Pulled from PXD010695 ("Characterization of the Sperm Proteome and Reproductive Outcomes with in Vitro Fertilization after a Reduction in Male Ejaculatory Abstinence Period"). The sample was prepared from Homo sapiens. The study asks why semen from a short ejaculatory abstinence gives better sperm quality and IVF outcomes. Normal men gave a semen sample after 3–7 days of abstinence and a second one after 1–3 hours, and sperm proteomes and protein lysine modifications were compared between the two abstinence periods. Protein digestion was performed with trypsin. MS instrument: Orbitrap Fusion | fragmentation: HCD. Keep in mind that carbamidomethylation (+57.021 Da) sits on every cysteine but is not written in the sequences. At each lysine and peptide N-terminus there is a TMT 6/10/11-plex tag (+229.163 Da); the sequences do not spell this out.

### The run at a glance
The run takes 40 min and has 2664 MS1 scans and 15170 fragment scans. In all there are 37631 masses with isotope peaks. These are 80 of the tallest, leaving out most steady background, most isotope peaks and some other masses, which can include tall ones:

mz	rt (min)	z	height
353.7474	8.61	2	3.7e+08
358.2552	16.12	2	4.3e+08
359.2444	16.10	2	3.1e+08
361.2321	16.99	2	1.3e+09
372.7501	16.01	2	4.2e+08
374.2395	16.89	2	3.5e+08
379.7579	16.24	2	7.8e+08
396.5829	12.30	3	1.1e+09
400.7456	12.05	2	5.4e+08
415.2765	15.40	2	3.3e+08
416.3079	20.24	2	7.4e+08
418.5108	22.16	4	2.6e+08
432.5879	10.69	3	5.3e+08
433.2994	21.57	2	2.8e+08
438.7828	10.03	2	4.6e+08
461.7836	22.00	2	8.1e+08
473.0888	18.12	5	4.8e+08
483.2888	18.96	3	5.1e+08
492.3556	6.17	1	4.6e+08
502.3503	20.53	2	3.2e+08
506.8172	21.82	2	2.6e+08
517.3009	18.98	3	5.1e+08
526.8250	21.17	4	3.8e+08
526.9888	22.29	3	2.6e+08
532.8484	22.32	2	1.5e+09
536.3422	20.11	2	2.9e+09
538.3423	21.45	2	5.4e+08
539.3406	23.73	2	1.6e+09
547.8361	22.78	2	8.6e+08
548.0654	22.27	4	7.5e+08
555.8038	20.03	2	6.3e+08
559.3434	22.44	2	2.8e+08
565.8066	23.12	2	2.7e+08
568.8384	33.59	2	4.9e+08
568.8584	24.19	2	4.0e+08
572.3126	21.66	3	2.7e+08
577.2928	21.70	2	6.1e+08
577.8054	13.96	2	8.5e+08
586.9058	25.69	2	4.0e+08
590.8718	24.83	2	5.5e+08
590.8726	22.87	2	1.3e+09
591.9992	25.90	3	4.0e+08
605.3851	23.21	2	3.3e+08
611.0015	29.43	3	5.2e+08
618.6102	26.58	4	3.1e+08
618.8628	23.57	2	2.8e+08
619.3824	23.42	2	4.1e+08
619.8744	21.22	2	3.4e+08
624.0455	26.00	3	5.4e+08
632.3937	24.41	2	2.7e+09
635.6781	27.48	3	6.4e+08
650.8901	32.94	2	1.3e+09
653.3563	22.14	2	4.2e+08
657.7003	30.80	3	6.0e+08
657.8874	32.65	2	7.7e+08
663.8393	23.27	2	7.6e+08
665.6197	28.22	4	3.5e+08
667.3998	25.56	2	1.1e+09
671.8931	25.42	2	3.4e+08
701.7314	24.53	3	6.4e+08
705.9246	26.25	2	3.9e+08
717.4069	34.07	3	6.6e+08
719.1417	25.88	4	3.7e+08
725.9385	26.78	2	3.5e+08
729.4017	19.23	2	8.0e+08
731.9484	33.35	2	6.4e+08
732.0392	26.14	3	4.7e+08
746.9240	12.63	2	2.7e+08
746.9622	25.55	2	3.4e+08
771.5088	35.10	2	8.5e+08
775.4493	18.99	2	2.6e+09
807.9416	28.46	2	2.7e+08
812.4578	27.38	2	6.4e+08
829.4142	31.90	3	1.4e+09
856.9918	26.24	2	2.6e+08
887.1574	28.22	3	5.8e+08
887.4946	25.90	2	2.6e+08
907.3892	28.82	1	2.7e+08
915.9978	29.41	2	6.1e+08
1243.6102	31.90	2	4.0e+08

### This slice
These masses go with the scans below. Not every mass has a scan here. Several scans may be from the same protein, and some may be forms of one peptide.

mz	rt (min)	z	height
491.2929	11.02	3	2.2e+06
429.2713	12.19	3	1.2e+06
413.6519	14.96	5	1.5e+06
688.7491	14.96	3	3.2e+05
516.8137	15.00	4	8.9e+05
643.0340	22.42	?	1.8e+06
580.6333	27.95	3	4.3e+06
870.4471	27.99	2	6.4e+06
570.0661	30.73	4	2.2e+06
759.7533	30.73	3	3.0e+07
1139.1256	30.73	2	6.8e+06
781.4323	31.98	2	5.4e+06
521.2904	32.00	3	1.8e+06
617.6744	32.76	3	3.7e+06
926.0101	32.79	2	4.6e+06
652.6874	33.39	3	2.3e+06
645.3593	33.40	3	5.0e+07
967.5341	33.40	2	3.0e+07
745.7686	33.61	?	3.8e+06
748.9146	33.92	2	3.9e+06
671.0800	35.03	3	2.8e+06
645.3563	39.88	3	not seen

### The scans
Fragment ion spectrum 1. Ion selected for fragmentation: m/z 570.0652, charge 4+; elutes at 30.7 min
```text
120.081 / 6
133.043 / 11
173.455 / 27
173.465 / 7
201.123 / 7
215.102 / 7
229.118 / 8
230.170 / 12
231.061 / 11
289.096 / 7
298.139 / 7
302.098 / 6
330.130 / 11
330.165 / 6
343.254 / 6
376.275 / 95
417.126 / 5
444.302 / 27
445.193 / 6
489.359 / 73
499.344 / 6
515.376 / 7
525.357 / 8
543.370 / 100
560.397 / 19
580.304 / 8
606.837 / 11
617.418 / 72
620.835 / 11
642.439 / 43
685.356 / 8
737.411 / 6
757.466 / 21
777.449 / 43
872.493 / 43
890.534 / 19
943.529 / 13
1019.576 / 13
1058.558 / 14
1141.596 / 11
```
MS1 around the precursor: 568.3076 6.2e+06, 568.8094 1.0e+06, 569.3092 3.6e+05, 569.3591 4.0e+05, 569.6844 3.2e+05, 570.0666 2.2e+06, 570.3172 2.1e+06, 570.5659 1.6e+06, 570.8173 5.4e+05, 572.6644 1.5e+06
Assignment: ITVVDDADTVELCGALK
Confidence in the match: 0.99
Protein: Glycerol-3-phosphate dehydrogenase 1-like protein (GPD1L, Q8N335)
Fragment matches: imm(C(cam)) 133.043; int TV 201.123; int VD 215.102; int VE 229.118; tag ion 230.170; int DD 231.061; int CGA 289.096; int DDA 302.098; int VDD 330.130; int TVE 330.165; b1 343.254; y1 376.275; int DDAD 417.126; b2 444.302; int DTVE 445.193; y2 489.359; a3 515.376; b3-H2O 525.357; b3 543.370; y3 560.397; y4 617.418; b4 642.439; b5 757.466; y5 777.449; b6 872.493; y6 890.534; b7 943.529; y7 1019.576; b8 1058.558; b9-H2O 1141.596

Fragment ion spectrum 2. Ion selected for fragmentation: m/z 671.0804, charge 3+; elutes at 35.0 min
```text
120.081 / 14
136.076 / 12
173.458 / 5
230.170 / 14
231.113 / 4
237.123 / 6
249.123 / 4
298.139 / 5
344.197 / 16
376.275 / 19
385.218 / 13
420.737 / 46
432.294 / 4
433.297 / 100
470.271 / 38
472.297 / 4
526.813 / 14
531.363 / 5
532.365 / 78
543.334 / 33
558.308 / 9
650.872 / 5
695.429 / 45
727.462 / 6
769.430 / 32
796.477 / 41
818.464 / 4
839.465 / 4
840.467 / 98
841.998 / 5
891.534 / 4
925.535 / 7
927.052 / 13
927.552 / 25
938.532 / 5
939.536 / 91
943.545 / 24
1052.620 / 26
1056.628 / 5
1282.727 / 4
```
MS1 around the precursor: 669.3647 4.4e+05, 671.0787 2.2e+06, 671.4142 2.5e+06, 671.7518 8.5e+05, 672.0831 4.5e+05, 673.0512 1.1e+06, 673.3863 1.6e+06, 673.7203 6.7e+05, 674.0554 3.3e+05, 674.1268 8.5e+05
Assignment: VNDFLAEIFKK
Confidence in the match: 0.90
Protein: Cytoskeleton-associated protein 5 (CKAP5, Q14008)
Fragment matches: imm(F) 120.081; tag ion 230.170; y1 376.275; y3-NH3++ 432.294; b3 558.308; y8++ 727.462; b5 818.464; y10++ 841.998

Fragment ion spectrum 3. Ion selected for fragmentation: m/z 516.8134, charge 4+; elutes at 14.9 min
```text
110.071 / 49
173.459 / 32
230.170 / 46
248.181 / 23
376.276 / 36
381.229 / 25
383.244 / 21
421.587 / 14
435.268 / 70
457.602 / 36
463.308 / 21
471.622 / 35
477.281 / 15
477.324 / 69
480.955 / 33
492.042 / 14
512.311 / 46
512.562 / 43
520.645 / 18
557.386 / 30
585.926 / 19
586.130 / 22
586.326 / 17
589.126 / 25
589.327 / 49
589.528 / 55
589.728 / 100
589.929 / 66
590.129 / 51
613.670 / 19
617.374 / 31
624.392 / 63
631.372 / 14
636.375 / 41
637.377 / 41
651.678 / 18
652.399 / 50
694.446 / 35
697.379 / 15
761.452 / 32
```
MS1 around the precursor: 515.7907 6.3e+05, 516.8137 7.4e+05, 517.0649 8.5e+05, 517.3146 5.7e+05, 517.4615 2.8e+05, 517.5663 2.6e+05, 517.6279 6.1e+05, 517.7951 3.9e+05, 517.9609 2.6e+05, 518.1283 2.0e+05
Assignment: LLTHHKDHFTK
Confidence in the match: 0.99
Protein: T-complex protein 1 subunit beta (CCT2, P78371)
Fragment matches: imm(H) 110.071; tag ion 230.170; y1 376.276; y4++ 381.229; b7+++ 435.268; y7+++ 457.602; y2 477.324; b8+++ 480.955; prec-H2O++++ 512.311; prec-NH3++++ 512.562; b3 557.386; y6++ 617.374; y3 624.392; b7++ 652.399; b4 694.446; y4 761.452

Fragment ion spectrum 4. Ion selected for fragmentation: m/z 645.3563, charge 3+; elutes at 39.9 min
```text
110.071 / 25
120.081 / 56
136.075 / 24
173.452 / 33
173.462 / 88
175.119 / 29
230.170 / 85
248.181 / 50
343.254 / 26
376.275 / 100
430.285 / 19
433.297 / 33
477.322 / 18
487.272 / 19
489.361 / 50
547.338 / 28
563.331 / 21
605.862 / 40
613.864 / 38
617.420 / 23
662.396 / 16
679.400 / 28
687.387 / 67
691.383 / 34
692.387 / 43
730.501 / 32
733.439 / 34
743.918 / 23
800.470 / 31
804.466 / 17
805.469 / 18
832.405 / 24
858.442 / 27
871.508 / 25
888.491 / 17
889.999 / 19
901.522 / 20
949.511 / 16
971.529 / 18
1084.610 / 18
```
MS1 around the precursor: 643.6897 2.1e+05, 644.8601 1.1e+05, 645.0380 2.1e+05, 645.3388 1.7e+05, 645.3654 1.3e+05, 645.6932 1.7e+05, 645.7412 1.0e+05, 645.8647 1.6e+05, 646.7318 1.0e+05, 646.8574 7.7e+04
Assignment: SLQELANSEAVQFLR
Confidence in the match: 0.98
Protein: Synaptogyrin-4 (SYNGR4, O95473)
Fragment matches: imm(F) 120.081; y1 175.119; tag ion 230.170; b2 430.285; y4 563.331; y5 662.396; b4 687.387; y6 733.439; b5 800.470; b6 871.508; y8 949.511

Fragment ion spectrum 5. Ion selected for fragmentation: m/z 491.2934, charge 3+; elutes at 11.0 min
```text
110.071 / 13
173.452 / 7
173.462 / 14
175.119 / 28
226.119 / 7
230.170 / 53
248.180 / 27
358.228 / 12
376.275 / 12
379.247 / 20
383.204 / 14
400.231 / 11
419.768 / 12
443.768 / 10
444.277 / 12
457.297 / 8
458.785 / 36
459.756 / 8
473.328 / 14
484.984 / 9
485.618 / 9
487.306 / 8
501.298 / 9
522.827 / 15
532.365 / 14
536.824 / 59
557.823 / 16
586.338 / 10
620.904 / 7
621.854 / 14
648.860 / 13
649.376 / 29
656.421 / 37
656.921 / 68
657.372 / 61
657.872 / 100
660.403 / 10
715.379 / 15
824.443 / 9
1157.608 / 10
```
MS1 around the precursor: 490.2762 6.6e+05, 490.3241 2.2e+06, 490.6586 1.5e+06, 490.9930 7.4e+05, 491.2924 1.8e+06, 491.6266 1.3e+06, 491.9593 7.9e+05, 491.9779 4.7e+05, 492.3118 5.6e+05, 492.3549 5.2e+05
Assignment: QVEEKPQR
Confidence in the match: 0.99
Protein: Cytoskeleton-associated protein 5 (CKAP5, Q14008)
Fragment matches: y1 175.119; tag ion 230.170; b1 358.228; y4++ 379.247; y3-NH3 383.204; y3 400.231; y5++ 443.768; b2 457.297; prec-NH3+++ 485.618; b5++ 536.824; y7++ 557.823; b3 586.338; b7++ 649.376; b4 715.379

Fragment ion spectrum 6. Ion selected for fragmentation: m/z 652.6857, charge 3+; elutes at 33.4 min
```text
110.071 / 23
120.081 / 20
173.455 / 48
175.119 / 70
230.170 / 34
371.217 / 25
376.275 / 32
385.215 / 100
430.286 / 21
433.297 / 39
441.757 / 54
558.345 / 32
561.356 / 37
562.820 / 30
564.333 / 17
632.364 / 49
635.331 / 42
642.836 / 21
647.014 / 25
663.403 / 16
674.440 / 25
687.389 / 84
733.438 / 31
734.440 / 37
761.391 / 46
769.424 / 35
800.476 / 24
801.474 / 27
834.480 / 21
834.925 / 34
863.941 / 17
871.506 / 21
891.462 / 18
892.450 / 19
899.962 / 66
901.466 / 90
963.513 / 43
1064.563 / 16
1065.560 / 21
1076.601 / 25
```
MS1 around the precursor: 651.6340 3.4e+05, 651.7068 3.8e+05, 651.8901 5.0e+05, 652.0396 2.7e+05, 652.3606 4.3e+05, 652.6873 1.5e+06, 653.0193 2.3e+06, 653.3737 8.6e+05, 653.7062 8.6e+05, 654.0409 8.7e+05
Against scan 4, this peptide measures about 21.99 Da heavier. Recurring here: that scan's b2, b4, b5, b6, y1 and y6.
Assignment: SLQELANSEAVQFLR with a sodium ion in place of a proton (+21.982 Da) (unlocalised)
Confidence in the match: 0.90
Protein: Synaptogyrin-4 (SYNGR4, O95473)
Fragment matches: imm(F) 120.081; y1 175.119; tag ion 230.170; b2 430.286; b3 558.345; y11++ 635.331; prec-NH3+++ 647.014; b4 687.389; y6 733.438; b5 800.476; b6 871.506

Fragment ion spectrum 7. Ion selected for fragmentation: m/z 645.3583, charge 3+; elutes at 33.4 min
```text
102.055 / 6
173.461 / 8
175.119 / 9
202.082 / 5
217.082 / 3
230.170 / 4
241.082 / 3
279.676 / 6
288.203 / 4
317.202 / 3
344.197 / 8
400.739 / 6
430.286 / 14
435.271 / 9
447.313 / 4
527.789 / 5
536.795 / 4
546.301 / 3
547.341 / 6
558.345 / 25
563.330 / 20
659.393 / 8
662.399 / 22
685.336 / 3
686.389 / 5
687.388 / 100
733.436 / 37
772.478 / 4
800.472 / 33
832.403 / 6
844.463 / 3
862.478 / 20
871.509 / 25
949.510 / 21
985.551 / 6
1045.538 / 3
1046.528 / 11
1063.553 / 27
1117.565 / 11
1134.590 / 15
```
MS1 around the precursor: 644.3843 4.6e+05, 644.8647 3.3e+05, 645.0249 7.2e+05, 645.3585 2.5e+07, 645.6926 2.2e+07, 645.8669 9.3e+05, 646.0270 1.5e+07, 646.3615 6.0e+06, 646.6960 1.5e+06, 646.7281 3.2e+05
Same precursor as scan 4, but 7 min earlier. Recurring here: that scan's b4, b5, b6, y1, y4, y5, y6 and y8.
Assignment: SLQELANSEAVQFLR
Confidence in the match: 0.99
Protein: Synaptogyrin-4 (SYNGR4, O95473)
Fragment matches: imm(E) 102.055; y1 175.119; int NS 202.082; int SE 217.082; tag ion 230.170; y2 288.203; b1 317.202; b2 430.286; y3 435.271; y4-NH3 546.301; b3 558.345; y4 563.330; a4 659.393; y5 662.399; b4 687.388; y6 733.436; a5 772.478; b5 800.472; y7-H2O 844.463; y7 862.478; b6 871.509; y8 949.510; b7 985.551; y9-H2O 1045.538; y9-NH3 1046.528; y9 1063.553; y10-NH3 1117.565; y10 1134.590

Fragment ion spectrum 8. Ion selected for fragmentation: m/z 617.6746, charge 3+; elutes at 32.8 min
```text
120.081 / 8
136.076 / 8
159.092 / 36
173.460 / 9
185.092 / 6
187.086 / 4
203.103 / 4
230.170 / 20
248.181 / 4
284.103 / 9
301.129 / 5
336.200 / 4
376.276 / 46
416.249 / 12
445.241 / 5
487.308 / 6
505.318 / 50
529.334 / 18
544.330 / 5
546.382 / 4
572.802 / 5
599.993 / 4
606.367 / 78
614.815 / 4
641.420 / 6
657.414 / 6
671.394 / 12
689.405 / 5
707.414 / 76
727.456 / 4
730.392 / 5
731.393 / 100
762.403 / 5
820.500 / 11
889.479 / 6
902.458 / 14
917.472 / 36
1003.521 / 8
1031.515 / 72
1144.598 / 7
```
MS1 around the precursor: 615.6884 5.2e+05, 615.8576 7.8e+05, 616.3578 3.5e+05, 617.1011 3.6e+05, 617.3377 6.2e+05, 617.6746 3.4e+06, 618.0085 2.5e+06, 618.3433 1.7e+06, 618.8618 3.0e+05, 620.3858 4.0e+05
Assignment: WISDWNLTTEK
Confidence in the match: 0.99
Protein: Eukaryotic translation initiation factor 3 subunit M (EIF3M, Q7L2H7)
Fragment matches: imm(W) 159.092; int TT-H2O 185.092; int TT 203.103; tag ion 230.170; int WN 301.129; y1 376.276; b1 416.249; y2-H2O 487.308; y2 505.318; b2 529.334; y3 606.367; y4-H2O 689.405; y4 707.414; b4 731.393; y5 820.500; a5 889.479; b5 917.472; a6 1003.521; b6 1031.515; b7 1144.598

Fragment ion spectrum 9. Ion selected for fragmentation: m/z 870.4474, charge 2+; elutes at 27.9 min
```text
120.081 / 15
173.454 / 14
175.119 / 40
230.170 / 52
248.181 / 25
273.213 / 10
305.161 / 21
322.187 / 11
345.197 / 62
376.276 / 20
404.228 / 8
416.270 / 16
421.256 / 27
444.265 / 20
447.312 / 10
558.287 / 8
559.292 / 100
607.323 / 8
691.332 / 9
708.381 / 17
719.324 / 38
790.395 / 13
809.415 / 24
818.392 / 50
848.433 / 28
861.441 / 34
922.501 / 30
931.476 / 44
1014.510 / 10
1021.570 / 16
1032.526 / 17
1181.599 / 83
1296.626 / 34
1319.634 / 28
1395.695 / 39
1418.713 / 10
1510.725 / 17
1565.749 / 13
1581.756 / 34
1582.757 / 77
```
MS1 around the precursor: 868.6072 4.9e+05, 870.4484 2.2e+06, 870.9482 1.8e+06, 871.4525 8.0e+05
Assignment: DVDCVLTTGEVFR
Confidence in the match: 0.99
Protein: Cytosolic iron-sulfur assembly component 3 (CIAO3, Q9H6Q4)
Fragment matches: imm(F) 120.081; y1 175.119; tag ion 230.170; y2-NH3 305.161; y2 322.187; b1 345.197; y3-NH3 404.228; a2 416.270; y3 421.256; b2 444.265; b3 559.292; y5 607.323; a4 691.332; b4 719.324; a5 790.395; y7 809.415; b5 818.392; prec-H2O++ 861.441; y8 922.501; b6 931.476; b7-H2O 1014.510; y9 1021.570; b7 1032.526; y10 1181.599; y11 1296.626; b10 1319.634; y12 1395.695; b11 1418.713

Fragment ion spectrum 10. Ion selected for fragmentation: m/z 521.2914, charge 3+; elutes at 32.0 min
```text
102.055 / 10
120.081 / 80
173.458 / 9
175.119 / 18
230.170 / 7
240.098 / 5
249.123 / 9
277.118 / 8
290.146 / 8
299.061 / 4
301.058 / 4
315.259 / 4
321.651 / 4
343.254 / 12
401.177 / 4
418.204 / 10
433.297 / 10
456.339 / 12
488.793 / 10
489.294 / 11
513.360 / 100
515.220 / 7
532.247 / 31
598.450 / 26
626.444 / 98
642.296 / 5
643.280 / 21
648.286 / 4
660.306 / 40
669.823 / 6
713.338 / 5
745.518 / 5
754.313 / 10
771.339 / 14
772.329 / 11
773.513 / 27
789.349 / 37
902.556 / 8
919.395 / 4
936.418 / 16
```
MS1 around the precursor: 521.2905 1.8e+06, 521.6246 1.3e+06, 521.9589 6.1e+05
Assignment: LLGIFEQNQDR
Confidence in the match: 0.99
Protein: Diphosphoinositol polyphosphate phosphohydrolase NUDT4B (NUDT4B, A0A024RBG1) (or a close relative)
Fragment matches: imm(E) 102.055; imm(F) 120.081; y1 175.119; tag ion 230.170; int FE-CO 249.123; int FE 277.118; y2 290.146; a1 315.259; y5-H2O++ 321.651; b1 343.254; y3-NH3 401.177; y3 418.204; b2 456.339; b3 513.360; y4-NH3 515.220; y4 532.247; a4 598.450; b4 626.444; y5-H2O 642.296; y5-NH3 643.280; y5 660.306; a5 745.518; y6-H2O 771.339; y6-NH3 772.329; b5 773.513; y6 789.349; b6 902.556; y7-NH3 919.395; y7 936.418

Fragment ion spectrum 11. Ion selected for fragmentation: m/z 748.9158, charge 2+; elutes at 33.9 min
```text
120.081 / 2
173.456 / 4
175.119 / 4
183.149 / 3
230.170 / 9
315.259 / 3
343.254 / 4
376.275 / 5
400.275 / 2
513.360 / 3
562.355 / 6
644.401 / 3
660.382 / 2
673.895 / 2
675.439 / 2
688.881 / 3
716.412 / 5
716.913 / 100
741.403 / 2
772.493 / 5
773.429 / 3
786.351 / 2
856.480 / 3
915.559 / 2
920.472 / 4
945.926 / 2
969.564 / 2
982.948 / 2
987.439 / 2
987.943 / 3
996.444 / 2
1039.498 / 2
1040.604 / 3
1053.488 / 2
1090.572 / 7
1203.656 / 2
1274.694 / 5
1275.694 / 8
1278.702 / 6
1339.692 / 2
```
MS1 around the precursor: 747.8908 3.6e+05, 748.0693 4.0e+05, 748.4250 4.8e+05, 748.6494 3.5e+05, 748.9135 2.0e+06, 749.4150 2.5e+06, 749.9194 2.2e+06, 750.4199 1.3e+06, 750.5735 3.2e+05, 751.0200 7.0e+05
Assignment: LGLMEM(ox)IAFAR
Confidence in the match: 0.90
Protein: Glycerol-3-phosphate dehydrogenase 1-like protein (GPD1L, Q8N335)
Fragment matches: imm(F) 120.081; y1 175.119; tag ion 230.170; a1 315.259; b1 343.254; b2 400.275; b3 513.360; b4 644.401; y6-CH4SO 660.382; prec-CH4SO++ 716.913; b6-CH4SO 856.480; b6 920.472; b7-CH4SO 969.564; b8-CH4SO 1040.604; y10-CH4SO 1090.572

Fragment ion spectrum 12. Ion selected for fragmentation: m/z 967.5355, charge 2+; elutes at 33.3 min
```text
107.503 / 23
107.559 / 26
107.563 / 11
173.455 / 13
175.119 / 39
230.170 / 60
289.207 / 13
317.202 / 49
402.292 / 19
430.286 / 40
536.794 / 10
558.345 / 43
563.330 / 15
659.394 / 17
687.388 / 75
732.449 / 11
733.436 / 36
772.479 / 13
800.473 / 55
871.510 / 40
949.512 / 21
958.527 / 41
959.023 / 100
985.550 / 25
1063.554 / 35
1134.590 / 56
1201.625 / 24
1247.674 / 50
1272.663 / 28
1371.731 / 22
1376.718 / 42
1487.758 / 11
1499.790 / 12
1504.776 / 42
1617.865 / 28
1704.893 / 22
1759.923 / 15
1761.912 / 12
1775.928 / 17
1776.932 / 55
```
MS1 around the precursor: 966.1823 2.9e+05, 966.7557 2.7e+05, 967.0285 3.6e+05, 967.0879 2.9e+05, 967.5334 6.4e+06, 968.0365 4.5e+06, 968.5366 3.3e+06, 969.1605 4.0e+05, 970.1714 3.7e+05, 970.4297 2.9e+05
Same neutral mass as scan 7, at another charge and at about the same time. Shared peaks include that scan's b6, b7, y1, y4, y6, y8, y9 and y10.
Assignment: SLQELANSEAVQFLR
Confidence in the match: 0.99
Protein: Synaptogyrin-4 (SYNGR4, O95473)
Fragment matches: y1 175.119; tag ion 230.170; a1 289.207; b1 317.202; a2 402.292; b2 430.286; b3 558.345; y4 563.330; a4 659.394; b4 687.388; y6 733.436; a5 772.479; b5 800.473; b6 871.510; y8 949.512; prec-H2O++ 958.527; prec-NH3++ 959.023; b7 985.550; y9 1063.554; y10 1134.590; b9 1201.625; y11 1247.674; b10 1272.663; b11 1371.731; y12 1376.718; y13-NH3 1487.758; b12 1499.790; y13 1504.776; y14 1617.865

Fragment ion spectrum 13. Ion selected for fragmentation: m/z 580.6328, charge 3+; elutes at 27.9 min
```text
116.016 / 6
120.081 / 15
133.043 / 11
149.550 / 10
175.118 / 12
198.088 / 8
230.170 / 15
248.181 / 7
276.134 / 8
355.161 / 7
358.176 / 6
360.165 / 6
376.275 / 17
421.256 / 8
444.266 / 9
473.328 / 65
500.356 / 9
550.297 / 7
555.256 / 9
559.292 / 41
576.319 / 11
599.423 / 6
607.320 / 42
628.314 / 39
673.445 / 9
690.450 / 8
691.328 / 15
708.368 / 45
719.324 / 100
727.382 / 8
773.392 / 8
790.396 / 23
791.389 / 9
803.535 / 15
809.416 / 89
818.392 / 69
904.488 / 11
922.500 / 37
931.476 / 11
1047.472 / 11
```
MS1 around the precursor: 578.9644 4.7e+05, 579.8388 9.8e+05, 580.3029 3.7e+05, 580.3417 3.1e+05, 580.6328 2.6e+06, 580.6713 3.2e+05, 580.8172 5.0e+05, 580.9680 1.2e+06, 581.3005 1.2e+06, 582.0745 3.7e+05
The same neutral mass as scan 9, in a different charge state and at about the same time. The peaks in common include that scan's b4, b5, b6, y1, y3, y5, y7 and y8.
Assignment: DVDCVLTTGEVFR
Confidence in the match: 0.99
Protein: Cytosolic iron-sulfur assembly component 3 (CIAO3, Q9H6Q4)
Fragment matches: imm(F) 120.081; imm(C(cam)) 133.043; y1 175.118; tag ion 230.170; y3 421.256; b2 444.266; y4 550.297; b3 559.292; y5 607.320; a4 691.328; y6 708.368; b4 719.324; a5 790.396; y7 809.416; b5 818.392; y8-H2O 904.488; y8 922.500; b6 931.476

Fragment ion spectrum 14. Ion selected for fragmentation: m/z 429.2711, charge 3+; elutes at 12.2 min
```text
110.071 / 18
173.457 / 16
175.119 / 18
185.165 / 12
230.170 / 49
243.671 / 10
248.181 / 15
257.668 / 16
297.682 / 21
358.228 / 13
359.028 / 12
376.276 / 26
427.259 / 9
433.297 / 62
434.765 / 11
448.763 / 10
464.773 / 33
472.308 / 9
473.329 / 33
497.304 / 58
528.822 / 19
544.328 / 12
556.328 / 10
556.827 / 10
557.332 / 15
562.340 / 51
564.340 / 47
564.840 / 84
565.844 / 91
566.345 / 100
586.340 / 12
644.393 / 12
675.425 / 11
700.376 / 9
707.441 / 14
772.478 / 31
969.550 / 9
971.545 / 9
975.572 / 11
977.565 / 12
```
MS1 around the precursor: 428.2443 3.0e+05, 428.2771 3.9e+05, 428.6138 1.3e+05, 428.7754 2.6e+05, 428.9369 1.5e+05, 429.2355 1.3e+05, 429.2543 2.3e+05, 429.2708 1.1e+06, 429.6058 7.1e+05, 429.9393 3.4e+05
Assignment: QRPLEGK
Confidence in the match: 0.99
Protein: Isoform 2 of Ankyrin repeat and MYND domain-containing protein 1 (ANKMY1, Q9P2S6-2) (or a close relative)
Fragment matches: tag ion 230.170; b2++ 257.668; b3-NH3++ 297.682; b1 358.228; y1 376.276; b5++ 427.259; y2 433.297; b2-NH3 497.304; y3-H2O 544.328; y3 562.340; y4 675.425; b4-NH3 707.441; y5 772.478

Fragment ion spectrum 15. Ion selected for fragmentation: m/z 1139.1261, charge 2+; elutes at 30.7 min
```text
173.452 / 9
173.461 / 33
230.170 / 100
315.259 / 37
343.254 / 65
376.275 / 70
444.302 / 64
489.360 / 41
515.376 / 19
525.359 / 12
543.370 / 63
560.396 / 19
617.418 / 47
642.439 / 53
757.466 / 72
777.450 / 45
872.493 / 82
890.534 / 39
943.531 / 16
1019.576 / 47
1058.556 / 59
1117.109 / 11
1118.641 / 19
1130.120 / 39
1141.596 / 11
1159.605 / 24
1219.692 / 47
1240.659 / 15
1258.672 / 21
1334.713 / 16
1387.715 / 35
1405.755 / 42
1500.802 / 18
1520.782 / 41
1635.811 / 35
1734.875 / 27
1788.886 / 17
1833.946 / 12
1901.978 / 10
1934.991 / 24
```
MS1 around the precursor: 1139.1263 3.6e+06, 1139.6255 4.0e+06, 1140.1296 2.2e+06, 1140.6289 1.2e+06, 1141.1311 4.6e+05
The same neutral mass as scan 1, in a different charge state and at about the same time. Shared peaks include scan 1's b8, y1, y2, y3, y4, y5, y6 and y7.
Assignment: ITVVDDADTVELCGALK
Confidence in the match: 0.99
Protein: Glycerol-3-phosphate dehydrogenase 1-like protein (GPD1L, Q8N335)
Fragment matches: tag ion 230.170; a1 315.259; b1 343.254; y1 376.275; b2 444.302; y2 489.360; a3 515.376; b3-H2O 525.359; b3 543.370; y3 560.396; y4 617.418; b4 642.439; b5 757.466; y5 777.450; b6 872.493; y6 890.534; b7 943.531; y7 1019.576; b8 1058.556; y8 1118.641; prec-H2O++ 1130.120; b9-H2O 1141.596; b9 1159.605; y9 1219.692; b10-H2O 1240.659; b10 1258.672; y10 1334.713; b11 1387.715; y11 1405.755; b12 1500.802; y12 1520.782; y13 1635.811; y14 1734.875; b15 1788.886; y15 1833.946; b16 1901.978; y16 1934.991

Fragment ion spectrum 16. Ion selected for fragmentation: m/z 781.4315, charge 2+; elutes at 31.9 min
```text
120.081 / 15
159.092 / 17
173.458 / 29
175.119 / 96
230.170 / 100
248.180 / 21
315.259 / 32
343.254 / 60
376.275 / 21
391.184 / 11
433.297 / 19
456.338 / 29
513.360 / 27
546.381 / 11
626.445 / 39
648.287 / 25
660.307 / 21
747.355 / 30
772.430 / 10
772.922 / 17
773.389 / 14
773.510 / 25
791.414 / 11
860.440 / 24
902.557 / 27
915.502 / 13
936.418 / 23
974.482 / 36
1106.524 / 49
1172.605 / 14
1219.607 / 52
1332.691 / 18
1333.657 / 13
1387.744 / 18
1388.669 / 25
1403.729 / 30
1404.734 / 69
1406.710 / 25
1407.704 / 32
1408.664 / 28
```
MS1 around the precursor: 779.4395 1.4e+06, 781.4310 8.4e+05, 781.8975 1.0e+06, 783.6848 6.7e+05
The same neutral mass as scan 10, at another charge and at about the same time. Recurring here: that scan's b2, b3, b4, b5, b6, y1, y5 and y7.
Assignment: LLGIFEQNQDR
Confidence in the match: 0.99
Protein: Diphosphoinositol polyphosphate phosphohydrolase NUDT4B (NUDT4B, A0A024RBG1) (or a close relative)
Fragment matches: imm(F) 120.081; y1 175.119; tag ion 230.170; a1 315.259; b1 343.254; b2 456.338; b3 513.360; b4 626.445; y5 660.307; prec-H2O++ 772.430; prec-NH3++ 772.922; b5 773.510; b6 902.557; y7 936.418; y9 1106.524; y10 1219.607; b10 1387.744

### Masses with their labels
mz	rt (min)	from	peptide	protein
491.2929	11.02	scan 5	QVEEKPQR	CKAP5
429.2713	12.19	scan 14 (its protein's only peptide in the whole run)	QRPLEGK	ANKMY1 (or a close relative) (rests on one peptide)
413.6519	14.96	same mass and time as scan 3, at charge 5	LLTHHKDHFTK	CCT2
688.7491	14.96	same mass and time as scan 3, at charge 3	LLTHHKDHFTK	CCT2
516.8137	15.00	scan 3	LLTHHKDHFTK	CCT2
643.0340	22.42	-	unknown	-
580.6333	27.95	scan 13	DVDCVLTTGEVFR	CIAO3
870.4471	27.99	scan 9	DVDCVLTTGEVFR	CIAO3
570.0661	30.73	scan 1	ITVVDDADTVELCGALK	GPD1L
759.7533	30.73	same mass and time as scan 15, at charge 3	ITVVDDADTVELCGALK	GPD1L
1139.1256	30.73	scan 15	ITVVDDADTVELCGALK	GPD1L
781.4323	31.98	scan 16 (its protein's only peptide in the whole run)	LLGIFEQNQDR	NUDT4B (or a close relative) (rests on one peptide)
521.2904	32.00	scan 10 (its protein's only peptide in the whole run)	LLGIFEQNQDR	NUDT4B (or a close relative) (rests on one peptide)
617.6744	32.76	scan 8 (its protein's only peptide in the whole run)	WISDWNLTTEK	EIF3M (rests on one peptide)
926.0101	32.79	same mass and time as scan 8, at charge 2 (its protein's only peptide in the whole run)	WISDWNLTTEK	EIF3M (rests on one peptide)
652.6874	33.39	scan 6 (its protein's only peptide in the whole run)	SLQELANSEAVQFLR, carrying a sodium ion in place of a proton (+21.982 Da) at an undetermined site	SYNGR4 (rests on one peptide)
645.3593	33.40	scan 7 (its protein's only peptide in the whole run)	SLQELANSEAVQFLR	SYNGR4 (rests on one peptide)
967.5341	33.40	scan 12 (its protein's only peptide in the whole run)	SLQELANSEAVQFLR	SYNGR4 (rests on one peptide)
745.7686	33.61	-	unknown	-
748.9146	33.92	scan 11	LGLMEM(ox)IAFAR	GPD1L
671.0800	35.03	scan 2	VNDFLAEIFKK	CKAP5
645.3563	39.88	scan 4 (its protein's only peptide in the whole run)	SLQELANSEAVQFLR	SYNGR4 (rests on one peptide)

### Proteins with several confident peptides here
- Scans 1, 11 and 15: 2 peptides of Glycerol-3-phosphate dehydrogenase 1-like protein (GPD1L, Q8N335). These scans cover residues 190-206 and 232-242 of its 351 residues.
- Scans 2 and 5: 2 peptides of Cytoskeleton-associated protein 5 (CKAP5, Q14008). These scans cover residues 1434-1441 and 1829-1839 of its 2032 residues.